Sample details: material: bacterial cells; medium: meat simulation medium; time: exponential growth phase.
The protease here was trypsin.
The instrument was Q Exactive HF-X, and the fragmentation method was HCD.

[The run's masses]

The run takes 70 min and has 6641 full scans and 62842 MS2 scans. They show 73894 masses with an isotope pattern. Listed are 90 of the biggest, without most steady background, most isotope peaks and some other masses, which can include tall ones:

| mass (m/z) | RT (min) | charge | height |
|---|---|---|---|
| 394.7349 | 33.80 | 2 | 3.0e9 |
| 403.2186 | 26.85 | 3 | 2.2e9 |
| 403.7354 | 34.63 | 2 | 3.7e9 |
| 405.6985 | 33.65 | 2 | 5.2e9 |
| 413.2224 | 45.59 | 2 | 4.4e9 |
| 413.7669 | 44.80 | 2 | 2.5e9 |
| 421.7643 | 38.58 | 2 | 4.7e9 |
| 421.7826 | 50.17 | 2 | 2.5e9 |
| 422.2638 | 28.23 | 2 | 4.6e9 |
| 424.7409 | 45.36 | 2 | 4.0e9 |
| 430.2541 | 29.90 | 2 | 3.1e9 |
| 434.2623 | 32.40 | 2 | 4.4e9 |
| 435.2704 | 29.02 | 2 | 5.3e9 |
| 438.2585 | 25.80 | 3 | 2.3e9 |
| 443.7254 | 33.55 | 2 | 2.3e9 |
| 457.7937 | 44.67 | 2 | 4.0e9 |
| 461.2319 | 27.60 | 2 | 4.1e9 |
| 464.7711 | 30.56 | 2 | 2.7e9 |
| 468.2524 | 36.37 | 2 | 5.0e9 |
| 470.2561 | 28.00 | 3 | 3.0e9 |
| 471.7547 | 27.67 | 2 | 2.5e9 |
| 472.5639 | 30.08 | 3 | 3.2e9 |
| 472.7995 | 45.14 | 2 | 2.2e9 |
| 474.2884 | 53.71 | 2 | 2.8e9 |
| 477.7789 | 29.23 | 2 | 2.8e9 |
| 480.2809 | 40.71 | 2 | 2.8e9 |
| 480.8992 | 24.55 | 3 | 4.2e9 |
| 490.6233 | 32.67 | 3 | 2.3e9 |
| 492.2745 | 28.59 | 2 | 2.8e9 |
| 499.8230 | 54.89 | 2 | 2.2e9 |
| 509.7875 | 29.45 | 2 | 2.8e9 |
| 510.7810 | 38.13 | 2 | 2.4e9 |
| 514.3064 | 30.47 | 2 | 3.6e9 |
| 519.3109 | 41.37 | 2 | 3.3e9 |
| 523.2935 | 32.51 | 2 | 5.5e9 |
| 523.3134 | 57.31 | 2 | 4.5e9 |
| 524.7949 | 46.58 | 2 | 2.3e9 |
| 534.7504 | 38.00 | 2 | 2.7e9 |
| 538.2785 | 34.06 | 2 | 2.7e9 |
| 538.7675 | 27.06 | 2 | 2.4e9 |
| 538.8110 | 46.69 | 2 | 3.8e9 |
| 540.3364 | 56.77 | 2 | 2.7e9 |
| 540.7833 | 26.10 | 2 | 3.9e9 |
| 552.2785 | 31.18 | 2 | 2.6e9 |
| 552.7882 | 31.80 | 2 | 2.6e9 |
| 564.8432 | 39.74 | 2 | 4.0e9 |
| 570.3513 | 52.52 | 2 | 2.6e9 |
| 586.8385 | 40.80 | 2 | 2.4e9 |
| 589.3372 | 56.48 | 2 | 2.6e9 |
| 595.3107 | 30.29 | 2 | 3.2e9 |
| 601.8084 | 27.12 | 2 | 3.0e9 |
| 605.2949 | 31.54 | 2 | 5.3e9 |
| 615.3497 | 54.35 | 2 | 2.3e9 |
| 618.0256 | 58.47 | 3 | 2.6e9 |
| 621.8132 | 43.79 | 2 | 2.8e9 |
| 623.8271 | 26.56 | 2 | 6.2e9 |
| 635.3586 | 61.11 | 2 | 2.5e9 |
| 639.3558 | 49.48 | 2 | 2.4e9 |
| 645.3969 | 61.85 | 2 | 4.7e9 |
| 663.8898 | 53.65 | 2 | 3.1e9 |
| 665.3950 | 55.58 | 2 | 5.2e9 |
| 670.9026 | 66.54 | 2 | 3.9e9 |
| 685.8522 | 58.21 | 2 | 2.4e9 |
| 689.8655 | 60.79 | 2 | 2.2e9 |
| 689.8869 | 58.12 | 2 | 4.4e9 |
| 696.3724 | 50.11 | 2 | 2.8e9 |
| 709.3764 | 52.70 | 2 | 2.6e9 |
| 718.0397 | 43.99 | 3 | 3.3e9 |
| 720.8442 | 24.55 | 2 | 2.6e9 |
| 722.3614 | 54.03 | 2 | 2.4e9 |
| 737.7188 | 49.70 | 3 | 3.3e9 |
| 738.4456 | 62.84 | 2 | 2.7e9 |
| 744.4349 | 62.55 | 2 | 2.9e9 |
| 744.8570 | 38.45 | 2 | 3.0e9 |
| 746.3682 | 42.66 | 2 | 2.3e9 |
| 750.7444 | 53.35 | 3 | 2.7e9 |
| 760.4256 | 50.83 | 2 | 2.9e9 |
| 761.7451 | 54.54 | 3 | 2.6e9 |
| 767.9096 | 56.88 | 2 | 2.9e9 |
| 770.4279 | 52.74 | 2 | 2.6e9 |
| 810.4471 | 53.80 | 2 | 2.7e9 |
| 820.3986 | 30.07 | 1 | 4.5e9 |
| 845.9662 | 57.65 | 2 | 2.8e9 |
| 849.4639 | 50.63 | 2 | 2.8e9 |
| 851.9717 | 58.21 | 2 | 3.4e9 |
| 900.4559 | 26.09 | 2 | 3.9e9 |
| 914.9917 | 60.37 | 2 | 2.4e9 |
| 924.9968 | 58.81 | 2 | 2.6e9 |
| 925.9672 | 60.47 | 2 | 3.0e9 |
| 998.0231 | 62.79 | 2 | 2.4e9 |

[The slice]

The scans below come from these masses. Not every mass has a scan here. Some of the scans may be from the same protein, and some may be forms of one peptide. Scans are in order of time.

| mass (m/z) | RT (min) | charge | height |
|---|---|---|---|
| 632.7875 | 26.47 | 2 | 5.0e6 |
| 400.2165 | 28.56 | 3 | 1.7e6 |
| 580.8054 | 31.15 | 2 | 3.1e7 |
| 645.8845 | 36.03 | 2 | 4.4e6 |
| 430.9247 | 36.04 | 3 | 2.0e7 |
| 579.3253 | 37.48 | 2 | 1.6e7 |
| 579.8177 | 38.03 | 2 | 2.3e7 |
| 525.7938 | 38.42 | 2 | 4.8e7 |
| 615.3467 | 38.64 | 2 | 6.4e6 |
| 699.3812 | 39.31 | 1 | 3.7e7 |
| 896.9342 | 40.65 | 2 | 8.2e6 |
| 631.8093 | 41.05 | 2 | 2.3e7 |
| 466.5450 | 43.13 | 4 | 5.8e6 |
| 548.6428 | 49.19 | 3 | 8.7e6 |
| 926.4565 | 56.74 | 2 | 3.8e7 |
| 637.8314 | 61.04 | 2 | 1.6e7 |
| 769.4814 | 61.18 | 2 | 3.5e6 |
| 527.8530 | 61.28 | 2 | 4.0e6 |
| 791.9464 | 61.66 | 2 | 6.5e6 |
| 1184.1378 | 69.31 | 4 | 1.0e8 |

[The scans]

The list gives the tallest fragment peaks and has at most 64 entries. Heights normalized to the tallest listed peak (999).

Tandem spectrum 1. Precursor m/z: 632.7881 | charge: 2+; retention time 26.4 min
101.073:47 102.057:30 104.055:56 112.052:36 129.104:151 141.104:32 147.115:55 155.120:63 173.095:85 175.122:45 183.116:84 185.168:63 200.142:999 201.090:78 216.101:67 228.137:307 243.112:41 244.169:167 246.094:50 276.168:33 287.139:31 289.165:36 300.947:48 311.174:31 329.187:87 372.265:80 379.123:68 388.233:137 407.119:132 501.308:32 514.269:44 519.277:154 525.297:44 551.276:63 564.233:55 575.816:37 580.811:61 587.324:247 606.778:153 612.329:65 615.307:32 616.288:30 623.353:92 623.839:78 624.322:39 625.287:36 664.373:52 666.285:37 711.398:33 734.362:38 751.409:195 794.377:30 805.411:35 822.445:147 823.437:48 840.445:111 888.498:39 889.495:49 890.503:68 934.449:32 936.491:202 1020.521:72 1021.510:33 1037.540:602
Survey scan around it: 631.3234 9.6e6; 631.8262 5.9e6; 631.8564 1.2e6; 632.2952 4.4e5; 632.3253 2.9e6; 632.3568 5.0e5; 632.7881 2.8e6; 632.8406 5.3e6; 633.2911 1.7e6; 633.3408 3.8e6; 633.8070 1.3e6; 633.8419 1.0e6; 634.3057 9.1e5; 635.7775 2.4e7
Fragment matches: no ion series assigned
Peptide call: not identified

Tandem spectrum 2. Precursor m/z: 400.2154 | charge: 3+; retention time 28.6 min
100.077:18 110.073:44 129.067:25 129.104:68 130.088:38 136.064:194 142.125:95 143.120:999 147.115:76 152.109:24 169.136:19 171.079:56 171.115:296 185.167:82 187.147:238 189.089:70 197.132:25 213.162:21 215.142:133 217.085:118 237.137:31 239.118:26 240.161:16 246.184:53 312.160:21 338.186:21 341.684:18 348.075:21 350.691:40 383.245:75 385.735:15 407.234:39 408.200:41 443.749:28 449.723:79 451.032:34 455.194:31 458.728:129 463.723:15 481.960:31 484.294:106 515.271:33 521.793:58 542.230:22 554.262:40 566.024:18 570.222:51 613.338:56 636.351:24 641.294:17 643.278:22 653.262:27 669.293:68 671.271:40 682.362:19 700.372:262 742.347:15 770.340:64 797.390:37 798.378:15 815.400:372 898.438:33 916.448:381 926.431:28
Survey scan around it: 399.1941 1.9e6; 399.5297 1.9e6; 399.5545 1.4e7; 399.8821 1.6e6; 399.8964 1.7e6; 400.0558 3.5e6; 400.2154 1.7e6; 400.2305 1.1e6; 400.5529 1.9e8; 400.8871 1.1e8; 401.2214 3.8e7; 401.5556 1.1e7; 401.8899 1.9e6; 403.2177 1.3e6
Fragment matches: no ion series assigned
Peptide call: no reliable match

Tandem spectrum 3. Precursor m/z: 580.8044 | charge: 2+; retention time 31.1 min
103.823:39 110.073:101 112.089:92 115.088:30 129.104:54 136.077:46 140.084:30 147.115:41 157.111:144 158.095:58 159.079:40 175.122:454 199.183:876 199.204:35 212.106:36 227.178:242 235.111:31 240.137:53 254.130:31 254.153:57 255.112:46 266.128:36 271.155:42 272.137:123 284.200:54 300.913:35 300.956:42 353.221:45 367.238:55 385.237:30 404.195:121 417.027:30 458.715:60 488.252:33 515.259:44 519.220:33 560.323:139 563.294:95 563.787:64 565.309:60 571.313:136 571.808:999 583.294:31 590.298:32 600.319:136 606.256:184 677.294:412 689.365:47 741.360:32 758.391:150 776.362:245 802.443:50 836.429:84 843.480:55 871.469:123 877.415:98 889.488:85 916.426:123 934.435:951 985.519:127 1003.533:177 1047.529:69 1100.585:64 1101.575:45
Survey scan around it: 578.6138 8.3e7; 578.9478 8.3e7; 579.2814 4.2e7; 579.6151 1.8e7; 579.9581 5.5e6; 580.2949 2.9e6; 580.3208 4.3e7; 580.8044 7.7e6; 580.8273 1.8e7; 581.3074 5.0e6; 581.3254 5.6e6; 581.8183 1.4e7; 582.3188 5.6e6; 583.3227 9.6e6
Fragment matches:
mz,ion
175.12,y1 +R
404.20,y3 +ND
519.22,y4 +D
606.26,y5 +S
677.29,y6 +A
776.36,y7 +V
877.42,y8 +T
934.44,y9 +G
1047.53,y10 +I
227.18,b2 +II
284.20,b3 +G
871.47,b9
157.11,y1-H2O
158.10,y1-NH3
272.14,y2-H2O
916.43,y9-H2O
458.72,y9-H2O++
515.26,y10-H2O++
367.24,b4-H2O
199.18,a2
159.08,internal GT
112.09,R-NH3 immonium
Peptide call: IIGTVASDNDR (99%)

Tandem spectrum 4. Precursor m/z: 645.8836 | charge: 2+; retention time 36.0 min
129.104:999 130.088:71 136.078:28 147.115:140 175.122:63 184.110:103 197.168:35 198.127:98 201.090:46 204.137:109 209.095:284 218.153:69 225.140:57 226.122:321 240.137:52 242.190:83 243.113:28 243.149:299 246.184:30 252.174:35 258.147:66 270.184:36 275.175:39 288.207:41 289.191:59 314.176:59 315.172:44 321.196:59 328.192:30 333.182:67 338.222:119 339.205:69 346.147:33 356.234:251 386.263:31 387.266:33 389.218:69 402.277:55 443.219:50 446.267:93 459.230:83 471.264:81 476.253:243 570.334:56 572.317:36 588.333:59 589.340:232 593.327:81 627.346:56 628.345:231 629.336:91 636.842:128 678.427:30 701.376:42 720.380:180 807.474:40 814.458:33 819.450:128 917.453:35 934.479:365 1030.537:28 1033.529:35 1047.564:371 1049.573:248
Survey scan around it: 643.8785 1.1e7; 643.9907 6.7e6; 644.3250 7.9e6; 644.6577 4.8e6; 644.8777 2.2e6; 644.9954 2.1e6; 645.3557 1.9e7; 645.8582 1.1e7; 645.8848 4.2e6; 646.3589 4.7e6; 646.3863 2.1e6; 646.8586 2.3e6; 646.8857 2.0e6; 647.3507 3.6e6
Fragment matches:
mz,ion
147.12,y1 +K
218.15,y2 +A
289.19,y3 +A
402.28,y4 +L
678.43,y6 +YI
807.47,y7 +E
1049.57,y9 +NQ
589.34,y10++ +K
242.19,b2 +LK
356.23,b3 +N
129.10,y1-H2O
130.09,y1-NH3
338.22,b3-H2O
339.21,b3-NH3
136.08,Y immonium
Peptide call: LKNQEYILAAK (99%)
Further peaks fit a co-eluting peptide: NKLDVMISNQK/2 at m/z 645.36, with b2 243.15, y2 275.18, y3 389.22, b4 471.26, y4 476.25, b5 570.33, b6 701.38, y6 720.38, b7 814.46, y7 819.45, y8 934.48, y9 1047.56

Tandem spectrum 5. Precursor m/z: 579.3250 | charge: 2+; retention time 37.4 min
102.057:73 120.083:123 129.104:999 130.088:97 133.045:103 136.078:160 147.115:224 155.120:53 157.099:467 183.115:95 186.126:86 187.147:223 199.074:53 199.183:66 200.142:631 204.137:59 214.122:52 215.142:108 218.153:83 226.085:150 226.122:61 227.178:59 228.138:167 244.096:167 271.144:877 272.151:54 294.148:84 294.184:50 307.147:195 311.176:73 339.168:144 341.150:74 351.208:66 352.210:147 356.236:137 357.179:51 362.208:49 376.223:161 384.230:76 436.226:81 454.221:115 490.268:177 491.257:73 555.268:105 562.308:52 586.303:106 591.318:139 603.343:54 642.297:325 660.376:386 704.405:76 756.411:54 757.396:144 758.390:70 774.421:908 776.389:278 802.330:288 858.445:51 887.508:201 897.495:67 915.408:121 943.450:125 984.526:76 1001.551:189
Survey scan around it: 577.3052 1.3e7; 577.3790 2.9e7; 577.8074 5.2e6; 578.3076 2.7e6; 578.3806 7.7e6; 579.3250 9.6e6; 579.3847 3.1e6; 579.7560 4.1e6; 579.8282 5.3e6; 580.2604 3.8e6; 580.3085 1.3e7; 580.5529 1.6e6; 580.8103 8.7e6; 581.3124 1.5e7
Fragment matches:
mz,ion
147.12,y1 +K
218.15,y2 +A
376.22,y4 +GT
490.27,y5 +N
660.38,y7 +GL
774.42,y8 +N
887.51,y9 +I
1001.55,y10 +N
157.10,b2 +GV
271.14,b3 +N
384.23,b4 +I
130.09,y1-NH3
200.14,y2-H2O
756.41,y8-H2O
757.40,y8-NH3
984.53,y10-NH3
129.10,a2
356.24,a4
186.13,internal VN-CO
214.12,internal VN
228.14,internal NI
Peptide call: GVNINGLNGTAK (99%)
Further peaks fit a co-eluting peptide: ENLC(cam)STFC(cam)K/2 at m/z 579.76, with b2 244.10, y2 307.15, b3 357.18, y3 454.22, y4 555.27, y5 642.30, y6 802.33

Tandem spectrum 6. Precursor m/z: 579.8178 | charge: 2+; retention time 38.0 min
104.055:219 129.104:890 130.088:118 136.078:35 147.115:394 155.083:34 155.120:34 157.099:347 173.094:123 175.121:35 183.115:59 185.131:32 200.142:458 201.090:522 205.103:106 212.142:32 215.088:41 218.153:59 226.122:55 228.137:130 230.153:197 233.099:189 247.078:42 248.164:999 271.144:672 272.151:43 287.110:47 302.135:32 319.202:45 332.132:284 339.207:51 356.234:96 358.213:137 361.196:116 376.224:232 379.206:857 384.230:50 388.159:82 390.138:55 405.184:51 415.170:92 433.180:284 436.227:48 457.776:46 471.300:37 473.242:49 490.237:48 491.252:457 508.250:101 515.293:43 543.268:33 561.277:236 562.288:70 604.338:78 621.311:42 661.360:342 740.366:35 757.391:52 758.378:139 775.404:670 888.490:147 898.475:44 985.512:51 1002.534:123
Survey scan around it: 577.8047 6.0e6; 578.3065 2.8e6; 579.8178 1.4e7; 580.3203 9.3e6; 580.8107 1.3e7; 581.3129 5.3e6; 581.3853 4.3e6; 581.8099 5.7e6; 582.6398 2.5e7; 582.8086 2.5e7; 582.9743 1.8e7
Relative to scan 5, the neutral mass is about 0.99 Da heavier. Recurring here: that scan's b2, b3, b4, y1, y2 and y4. Shifted by that mass: that scan's y5 to 491.25, y7 to 661.36, y8 to 775.40, y9 to 888.49, y10 to 1002.53.
Fragment matches:
mz,ion
147.12,y1 +K
218.15,y2 +A
319.20,y3 +T
376.22,y4 +G
491.25,y5 +N(deam)
604.34,y6 +L
661.36,y7 +G
775.40,y8 +N
888.49,y9 +I
1002.53,y10 +N
157.10,b2 +GV
271.14,b3 +N
384.23,b4 +I
130.09,y1-NH3
200.14,y2-H2O
358.21,y4-H2O
473.24,y5-H2O
757.39,y8-H2O
758.38,y8-NH3
985.51,y10-NH3
129.10,a2
356.23,a4
155.08,internal TA-H2O
173.09,internal TA
228.14,internal NI
Peptide call: GVNINGLN(deam)GTAK (99%)

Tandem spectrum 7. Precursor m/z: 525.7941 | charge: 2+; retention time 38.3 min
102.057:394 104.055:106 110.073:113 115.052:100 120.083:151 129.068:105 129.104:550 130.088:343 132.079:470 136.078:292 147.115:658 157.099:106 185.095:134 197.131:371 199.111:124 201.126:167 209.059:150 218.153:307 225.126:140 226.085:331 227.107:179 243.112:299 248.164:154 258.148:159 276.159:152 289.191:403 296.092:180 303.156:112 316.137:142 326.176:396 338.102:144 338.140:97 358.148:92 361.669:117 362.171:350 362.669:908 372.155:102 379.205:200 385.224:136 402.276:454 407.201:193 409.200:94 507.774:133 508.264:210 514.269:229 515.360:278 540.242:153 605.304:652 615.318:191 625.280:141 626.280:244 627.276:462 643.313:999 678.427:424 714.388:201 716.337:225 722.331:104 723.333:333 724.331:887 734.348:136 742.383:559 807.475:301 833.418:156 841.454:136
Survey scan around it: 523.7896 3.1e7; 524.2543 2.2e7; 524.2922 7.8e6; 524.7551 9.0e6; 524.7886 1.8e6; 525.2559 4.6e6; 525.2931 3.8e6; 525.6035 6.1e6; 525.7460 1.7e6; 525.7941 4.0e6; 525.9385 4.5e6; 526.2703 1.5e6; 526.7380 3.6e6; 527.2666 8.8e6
Fragment matches:
mz,ion
147.12,y1 +K
218.15,y2 +A
289.19,y3 +A
402.28,y4 +L
515.36,y5 +I
678.43,y6 +Y
807.48,y7 +E
243.11,b2 +NQ
372.16,b3 +E
129.10,y1-H2O
130.09,y1-NH3
201.13,y2-NH3
226.09,b2-NH3
102.06,E immonium
136.08,Y immonium
Peptide call: NQEYILAAK with an M+1 precursor (99%)

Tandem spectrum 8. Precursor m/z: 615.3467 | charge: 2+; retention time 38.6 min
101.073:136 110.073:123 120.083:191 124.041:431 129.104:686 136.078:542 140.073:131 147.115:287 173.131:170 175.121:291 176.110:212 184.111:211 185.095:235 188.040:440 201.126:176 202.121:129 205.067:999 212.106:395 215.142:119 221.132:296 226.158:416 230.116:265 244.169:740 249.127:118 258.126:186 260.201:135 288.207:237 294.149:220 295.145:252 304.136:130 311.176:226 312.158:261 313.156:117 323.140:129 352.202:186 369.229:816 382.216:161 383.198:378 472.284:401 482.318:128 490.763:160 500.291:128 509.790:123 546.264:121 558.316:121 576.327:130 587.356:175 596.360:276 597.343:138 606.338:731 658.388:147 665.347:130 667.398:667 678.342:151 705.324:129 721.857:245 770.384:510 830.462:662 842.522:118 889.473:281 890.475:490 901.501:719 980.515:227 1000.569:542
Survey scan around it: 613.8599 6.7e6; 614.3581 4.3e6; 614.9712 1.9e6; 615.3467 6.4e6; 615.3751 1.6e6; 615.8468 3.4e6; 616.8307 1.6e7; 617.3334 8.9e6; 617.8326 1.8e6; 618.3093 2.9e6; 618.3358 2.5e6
Fragment matches:
mz,ion
175.12,y1 +R
369.23,y3 +PP
482.32,y4 +L
596.36,y5 +N
667.40,y6 +A
830.46,y7 +Y
901.50,y8 +A
1000.57,y9 +V
230.12,b2 +QT
352.20,y3-NH3
212.11,b2-H2O
311.18,b3-H2O
312.16,b3-NH3
382.22,b4-H2O
383.20,b4-NH3
546.26,b5-NH3
101.07,a1
202.12,a2
606.34,prec-H2O++
136.08,Y immonium
Peptide call: QTVAYANLPPR (99%)

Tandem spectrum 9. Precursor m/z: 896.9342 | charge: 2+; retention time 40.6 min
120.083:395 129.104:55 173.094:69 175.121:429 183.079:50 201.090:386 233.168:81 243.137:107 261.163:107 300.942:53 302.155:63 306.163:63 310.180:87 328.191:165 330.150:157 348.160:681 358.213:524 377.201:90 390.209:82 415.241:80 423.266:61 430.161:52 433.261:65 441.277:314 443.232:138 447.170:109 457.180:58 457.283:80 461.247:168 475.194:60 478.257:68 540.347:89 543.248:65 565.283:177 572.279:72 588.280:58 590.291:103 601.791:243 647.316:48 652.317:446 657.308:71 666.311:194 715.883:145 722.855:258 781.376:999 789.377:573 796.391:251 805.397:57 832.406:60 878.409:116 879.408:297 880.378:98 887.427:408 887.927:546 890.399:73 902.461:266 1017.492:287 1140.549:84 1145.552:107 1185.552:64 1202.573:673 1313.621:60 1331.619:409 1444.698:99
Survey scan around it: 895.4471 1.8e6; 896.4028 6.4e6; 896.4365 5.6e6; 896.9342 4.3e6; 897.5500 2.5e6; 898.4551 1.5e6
Fragment matches: no ion series assigned
Peptide call: unassigned

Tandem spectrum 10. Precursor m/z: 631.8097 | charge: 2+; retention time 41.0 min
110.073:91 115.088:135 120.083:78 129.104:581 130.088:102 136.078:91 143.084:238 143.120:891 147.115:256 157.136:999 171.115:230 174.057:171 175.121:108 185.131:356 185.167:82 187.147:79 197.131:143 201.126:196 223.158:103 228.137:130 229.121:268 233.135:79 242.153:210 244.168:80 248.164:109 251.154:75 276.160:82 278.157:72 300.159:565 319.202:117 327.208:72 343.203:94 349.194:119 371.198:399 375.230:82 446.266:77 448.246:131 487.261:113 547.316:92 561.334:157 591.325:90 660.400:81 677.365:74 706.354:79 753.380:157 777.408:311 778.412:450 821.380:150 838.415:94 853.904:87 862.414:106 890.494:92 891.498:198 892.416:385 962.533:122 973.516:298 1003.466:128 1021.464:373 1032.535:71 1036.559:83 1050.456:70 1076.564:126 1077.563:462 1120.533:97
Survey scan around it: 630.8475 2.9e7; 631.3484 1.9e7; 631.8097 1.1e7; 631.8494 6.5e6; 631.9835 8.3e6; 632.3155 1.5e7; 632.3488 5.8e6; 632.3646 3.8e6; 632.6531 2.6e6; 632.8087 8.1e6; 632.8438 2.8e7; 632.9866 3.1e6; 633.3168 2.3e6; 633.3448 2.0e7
Fragment matches: no ion series assigned
Peptide call: not identified

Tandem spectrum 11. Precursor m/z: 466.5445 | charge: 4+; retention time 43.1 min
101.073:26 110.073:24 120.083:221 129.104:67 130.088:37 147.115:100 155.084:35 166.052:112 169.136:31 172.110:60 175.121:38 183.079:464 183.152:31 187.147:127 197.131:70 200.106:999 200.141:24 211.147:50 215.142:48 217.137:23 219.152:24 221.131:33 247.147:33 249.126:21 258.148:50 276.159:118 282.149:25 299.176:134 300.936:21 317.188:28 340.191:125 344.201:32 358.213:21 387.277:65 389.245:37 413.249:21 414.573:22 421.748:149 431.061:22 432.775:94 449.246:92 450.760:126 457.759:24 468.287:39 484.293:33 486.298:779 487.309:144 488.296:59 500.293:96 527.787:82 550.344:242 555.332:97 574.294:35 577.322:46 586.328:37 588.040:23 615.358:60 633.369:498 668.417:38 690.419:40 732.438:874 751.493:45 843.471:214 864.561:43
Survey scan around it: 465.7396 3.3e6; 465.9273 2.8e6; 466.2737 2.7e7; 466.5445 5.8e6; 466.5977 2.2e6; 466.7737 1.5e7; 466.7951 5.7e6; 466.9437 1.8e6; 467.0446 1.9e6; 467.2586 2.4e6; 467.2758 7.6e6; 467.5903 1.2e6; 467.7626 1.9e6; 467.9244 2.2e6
Fragment matches:
mz,ion
175.12,y1 +R
450.76,y9++
500.29,y10++ +V
690.42,y14++
550.34,y16+++ +IR
588.04,y17+++ +I
215.14,b2 +TI
751.49,b7
197.13,b2-H2O
187.15,a2
Peptide call: TIIRPGLIVGAGRPSSIR (95%)

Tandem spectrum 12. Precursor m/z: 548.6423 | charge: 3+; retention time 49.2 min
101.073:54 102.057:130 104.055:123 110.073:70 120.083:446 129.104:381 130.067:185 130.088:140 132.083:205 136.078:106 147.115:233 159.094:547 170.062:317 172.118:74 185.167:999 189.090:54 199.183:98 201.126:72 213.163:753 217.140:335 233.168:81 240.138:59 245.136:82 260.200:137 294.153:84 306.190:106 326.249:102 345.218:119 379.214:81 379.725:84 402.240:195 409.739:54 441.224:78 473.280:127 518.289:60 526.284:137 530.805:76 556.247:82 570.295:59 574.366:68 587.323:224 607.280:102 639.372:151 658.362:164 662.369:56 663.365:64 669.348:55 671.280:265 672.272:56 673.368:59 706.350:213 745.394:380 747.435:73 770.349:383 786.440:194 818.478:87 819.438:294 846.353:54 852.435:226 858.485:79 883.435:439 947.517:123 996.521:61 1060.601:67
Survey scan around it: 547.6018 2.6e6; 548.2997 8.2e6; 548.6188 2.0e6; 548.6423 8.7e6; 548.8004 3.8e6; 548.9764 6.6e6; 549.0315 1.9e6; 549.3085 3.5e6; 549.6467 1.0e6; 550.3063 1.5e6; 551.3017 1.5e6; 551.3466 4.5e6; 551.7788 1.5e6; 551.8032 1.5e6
Fragment matches:
mz,ion
147.12,y1 +K
345.22,y3 +PT
402.24,y4 +G
473.28,y5 +A
587.32,y6 +N
658.36,y7 +A
745.39,y8 +S
858.49,y9 +L
379.21,b3 +LQH
526.28,b4 +F
639.37,b5 +I
786.44,b6 +F
129.10,y1-H2O
130.09,y1-NH3
570.30,y6-NH3
101.07,Q immonium
110.07,H immonium
120.08,F immonium
Peptide call: LQHFIFLSANAGPTK (99%)
Further peaks fit a co-eluting peptide: VLIVDDFM(ox)K/2 at m/z 548.30, with b2 213.16, y2 294.15, b3 326.25, y3 441.22, y4 556.25, y5 671.28, y6 770.35, y7 883.44, y8 996.52

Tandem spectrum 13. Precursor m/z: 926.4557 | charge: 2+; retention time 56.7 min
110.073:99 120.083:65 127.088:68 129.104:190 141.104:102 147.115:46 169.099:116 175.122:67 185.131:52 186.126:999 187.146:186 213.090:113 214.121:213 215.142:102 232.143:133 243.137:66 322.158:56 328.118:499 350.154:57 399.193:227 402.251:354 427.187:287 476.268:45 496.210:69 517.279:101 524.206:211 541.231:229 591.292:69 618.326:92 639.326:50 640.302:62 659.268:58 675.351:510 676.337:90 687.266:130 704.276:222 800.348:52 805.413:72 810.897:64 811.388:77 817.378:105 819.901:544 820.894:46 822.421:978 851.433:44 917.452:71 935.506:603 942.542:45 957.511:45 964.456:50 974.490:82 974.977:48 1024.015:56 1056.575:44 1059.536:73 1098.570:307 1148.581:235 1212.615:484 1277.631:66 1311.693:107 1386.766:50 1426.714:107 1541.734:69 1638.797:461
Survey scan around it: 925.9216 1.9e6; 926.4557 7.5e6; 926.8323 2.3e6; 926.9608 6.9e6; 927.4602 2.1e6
Fragment matches:
mz,ion
175.12,y1 +R
232.14,y2 +G
402.25,y4 +GL
517.28,y5 +D
618.33,y6 +T
675.35,y7 +G
822.42,y8 +F
935.51,y9 +I
1098.57,y10 +Y
1212.62,y11 +N
1311.69,y12 +V
1426.71,y13 +D
1541.73,y14 +D
1638.80,y15 +P
819.90,y15++
214.12,b2 +NV
541.23,b5 +PDD
640.30,b6 +V
810.90,y15-H2O++
811.39,y15-NH3++
524.21,b5-NH3
186.13,a2
917.45,prec-H2O++
213.09,internal PD
328.12,internal PDD
427.19,internal VPDD
120.08,F immonium
Peptide call: NVPDDVNYIFGTDGLGR (99%)

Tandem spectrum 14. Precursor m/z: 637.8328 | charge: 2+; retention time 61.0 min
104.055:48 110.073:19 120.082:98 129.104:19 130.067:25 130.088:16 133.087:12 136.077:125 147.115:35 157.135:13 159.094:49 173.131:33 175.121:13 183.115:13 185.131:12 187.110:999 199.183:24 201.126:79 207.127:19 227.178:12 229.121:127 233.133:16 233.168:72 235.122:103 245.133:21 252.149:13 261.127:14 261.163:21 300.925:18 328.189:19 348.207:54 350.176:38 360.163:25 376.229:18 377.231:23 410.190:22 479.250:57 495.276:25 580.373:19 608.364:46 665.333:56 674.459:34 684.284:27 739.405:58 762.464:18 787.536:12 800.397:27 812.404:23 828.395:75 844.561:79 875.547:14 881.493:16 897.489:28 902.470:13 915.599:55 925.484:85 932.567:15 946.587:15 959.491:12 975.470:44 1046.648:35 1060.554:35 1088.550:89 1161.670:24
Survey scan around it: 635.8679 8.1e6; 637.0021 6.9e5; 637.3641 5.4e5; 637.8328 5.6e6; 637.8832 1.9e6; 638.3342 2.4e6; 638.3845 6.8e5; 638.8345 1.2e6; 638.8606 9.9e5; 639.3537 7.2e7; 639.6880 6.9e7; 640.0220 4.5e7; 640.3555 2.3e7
Fragment matches:
mz,ion
187.11,y2 +PA
350.18,y3 +Y
261.16,b2 +FL
495.28,b4 +PH
608.36,b5 +L
739.41,b6 +M
925.48,b7 +W
1088.55,b8 +Y
233.17,a2
897.49,a7
1060.55,a8
207.13,internal PH-CO
233.13,internal YP-CO
235.12,internal PH
245.13,internal LM
261.13,internal YP
348.21,internal LPH
479.25,internal PHLM
665.33,internal PHLMW
828.40,internal PHLMWY
104.06,M immonium
110.07,H immonium
120.08,F immonium
136.08,Y immonium
159.09,W immonium
Peptide call: FLPHLMWYPA (99%)

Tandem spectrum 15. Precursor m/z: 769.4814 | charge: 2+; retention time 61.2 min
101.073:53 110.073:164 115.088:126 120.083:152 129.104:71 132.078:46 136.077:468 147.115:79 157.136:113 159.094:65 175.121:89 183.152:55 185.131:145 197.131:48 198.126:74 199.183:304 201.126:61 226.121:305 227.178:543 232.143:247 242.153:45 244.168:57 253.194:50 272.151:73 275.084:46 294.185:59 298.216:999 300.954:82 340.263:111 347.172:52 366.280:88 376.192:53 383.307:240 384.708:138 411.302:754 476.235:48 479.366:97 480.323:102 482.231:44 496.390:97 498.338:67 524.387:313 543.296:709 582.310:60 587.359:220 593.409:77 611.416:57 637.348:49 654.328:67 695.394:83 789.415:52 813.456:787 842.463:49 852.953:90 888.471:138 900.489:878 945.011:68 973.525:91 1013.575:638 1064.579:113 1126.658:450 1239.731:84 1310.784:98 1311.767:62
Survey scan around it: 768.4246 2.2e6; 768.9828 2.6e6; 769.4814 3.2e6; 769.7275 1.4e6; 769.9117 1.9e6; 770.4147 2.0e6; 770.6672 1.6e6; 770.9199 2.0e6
Fragment matches:
mz,ion
175.12,y1 +R
587.36,y5
813.46,y7 +PE
900.49,y8 +S
1013.58,y9 +L
1126.66,y10 +L
1310.78,y12 +AI
227.18,b2 +IL
298.22,b3 +A
411.30,b4 +I
524.39,b5 +L
199.18,a2
383.31,a4
496.39,a5
157.14,internal LA-CO
185.13,internal LA
201.13,internal LS
340.26,internal ILL
Peptide call: ILAILLSPEPLTTR with an M+1 precursor (99%)

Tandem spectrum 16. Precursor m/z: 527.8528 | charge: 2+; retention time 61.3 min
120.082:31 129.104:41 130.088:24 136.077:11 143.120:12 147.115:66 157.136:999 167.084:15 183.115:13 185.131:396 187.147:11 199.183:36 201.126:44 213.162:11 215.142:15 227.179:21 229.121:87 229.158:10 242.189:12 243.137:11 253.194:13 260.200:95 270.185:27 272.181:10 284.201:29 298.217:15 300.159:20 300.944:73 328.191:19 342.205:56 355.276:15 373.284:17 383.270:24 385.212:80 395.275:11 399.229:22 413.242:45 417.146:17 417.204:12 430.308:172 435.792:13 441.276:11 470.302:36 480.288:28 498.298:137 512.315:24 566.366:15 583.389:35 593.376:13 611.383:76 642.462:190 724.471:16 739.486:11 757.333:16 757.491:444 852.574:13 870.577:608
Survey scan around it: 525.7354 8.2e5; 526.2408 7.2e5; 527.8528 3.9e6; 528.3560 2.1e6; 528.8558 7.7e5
Fragment matches:
mz,ion
147.12,y1 +K
260.20,y2 +I
373.28,y3 +I
430.31,y4 +G
642.46,y6 +LV
757.49,y7 +D
870.58,y8 +I
435.79,y8++
185.13,b2 +AI
298.22,b3 +I
413.24,b4 +D
129.10,y1-H2O
130.09,y1-NH3
242.19,y2-H2O
355.28,y3-H2O
739.49,y7-H2O
852.57,y8-H2O
157.14,a2
199.18,internal II-CO
201.13,internal ID-CO
213.16,internal LV
227.18,internal II
229.12,internal ID
270.19,internal LVG
284.20,internal GII
328.19,internal DLV
342.21,internal IID
383.27,internal LVGI
385.21,internal DLVG
441.28,internal IDLV
Peptide call: AIIDLVGIIK (99%)

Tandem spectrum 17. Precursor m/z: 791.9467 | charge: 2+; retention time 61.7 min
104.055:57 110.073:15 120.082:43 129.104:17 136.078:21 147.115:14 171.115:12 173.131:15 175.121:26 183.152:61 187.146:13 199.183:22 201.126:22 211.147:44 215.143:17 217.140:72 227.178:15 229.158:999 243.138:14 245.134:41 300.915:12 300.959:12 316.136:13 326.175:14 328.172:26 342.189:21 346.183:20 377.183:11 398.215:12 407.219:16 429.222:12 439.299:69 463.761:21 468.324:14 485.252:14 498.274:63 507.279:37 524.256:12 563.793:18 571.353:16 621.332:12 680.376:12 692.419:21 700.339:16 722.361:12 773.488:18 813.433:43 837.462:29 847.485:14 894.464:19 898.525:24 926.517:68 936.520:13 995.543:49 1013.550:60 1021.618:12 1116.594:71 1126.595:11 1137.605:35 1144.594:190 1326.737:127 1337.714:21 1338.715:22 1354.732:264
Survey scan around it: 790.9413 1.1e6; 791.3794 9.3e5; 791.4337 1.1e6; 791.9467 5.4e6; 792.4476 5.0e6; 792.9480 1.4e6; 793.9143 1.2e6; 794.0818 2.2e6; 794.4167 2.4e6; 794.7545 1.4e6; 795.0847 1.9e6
Fragment matches:
mz,ion
229.16,y2 +PL
439.30,y4 +PL
485.25,b4
813.43,b7 +QSL
407.22,b7++
926.52,b8 +I
463.76,b8++
1013.55,b9 +S
507.28,b9++
1144.59,b10 +M
621.33,b11++ +P
1354.73,b12 +L
211.15,y2-H2O
398.22,b7-H2O++
995.54,b9-H2O
498.27,b9-H2O++
563.79,b10-H2O++
1337.71,b12-NH3
898.53,a8
1116.59,a10
1326.74,a12
173.13,internal SL-CO
199.18,internal LI-CO
201.13,internal SL
227.18,internal LI
316.14,internal SMP
342.19,internal MPL
429.22,internal ISMP
104.06,M immonium
1338.72,b12-NH3 isotope
Peptide call: RQAEQSLISMPLPL (99%)

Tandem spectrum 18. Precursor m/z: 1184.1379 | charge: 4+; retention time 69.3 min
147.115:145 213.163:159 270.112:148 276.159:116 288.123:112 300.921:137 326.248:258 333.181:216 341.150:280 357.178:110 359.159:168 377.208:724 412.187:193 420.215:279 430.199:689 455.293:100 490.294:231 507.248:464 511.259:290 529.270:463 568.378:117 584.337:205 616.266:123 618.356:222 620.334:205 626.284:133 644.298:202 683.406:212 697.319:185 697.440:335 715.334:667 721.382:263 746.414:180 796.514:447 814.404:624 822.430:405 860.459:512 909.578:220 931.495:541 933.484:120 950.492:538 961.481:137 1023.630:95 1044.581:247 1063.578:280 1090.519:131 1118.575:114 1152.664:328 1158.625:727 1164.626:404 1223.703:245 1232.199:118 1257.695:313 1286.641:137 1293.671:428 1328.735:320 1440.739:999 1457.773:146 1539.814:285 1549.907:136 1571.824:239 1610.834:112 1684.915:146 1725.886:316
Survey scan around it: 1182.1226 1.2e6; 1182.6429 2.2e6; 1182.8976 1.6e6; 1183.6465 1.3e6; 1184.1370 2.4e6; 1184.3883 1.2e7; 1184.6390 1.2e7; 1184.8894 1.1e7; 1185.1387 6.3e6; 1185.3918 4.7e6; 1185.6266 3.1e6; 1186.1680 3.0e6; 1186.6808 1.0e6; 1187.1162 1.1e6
Fragment matches: no ion series assigned
Peptide call: unidentified

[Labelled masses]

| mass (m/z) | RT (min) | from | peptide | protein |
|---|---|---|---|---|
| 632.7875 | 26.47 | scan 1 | not assigned | - |
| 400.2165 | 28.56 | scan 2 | not assigned | - |
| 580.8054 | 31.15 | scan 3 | IIGTVASDNDR | NmrA family NAD(P)-binding protein (A0AAW9JLS0) |
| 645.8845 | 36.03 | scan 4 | LKNQEYILAAK | ABC transporter permease (A0AAW9K214) |
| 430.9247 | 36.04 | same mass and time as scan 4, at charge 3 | LKNQEYILAAK | ABC transporter permease (A0AAW9K214) |
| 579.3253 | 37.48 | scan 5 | GVNINGLNGTAK | ABC transporter permease (A0AAW9K214) |
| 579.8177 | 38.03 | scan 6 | GVNINGLN(deam)GTAK | ABC transporter permease (A0AAW9K214) |
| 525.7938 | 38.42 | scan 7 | NQEYILAAK with an M+1 precursor | ABC transporter permease (A0AAW9K214) |
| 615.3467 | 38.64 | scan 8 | QTVAYANLPPR | ABC transporter permease (A0AAW9K214) |
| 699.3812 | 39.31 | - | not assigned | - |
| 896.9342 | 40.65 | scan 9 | not assigned | - |
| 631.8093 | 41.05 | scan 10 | not assigned | - |
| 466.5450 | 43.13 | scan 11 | TIIRPGLIVGAGRPSSIR | NmrA family NAD(P)-binding protein (A0AAW9JLS0) |
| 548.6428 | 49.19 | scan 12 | LQHFIFLSANAGPTK | NmrA family NAD(P)-binding protein (A0AAW9JLS0) |
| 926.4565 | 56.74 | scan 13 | NVPDDVNYIFGTDGLGR | ABC transporter permease (A0AAW9K214) |
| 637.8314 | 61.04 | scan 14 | FLPHLMWYPA | ABC transporter permease (A0AAW9K214) |
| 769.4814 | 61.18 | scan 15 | ILAILLSPEPLTTR with an M+1 precursor | NmrA family NAD(P)-binding protein (A0AAW9JLS0) |
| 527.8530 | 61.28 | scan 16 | AIIDLVGIIK | NmrA family NAD(P)-binding protein (A0AAW9JLS0) |
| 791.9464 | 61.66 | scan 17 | RQAEQSLISMPLPL | NmrA family NAD(P)-binding protein (A0AAW9JLS0) |
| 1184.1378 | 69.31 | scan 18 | not assigned | - |

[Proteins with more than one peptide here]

- Scans 3, 11, 12, 15, 16 and 17: 6 peptides of NmrA family NAD(P)-binding protein (RAK27_01565, A0AAW9JLS0). These scans cover residues 76-85, 104-129, 135-166 and 199-212 of its 224 residues.
- Scans 4, 5, 6, 7, 8, 13 and 14: 6 peptides of ABC transporter permease (RAK27_07310, A0AAW9K214). These scans cover residues 65-75, 78-89, 104-120, 219-229 and 296-305 of its 332 residues.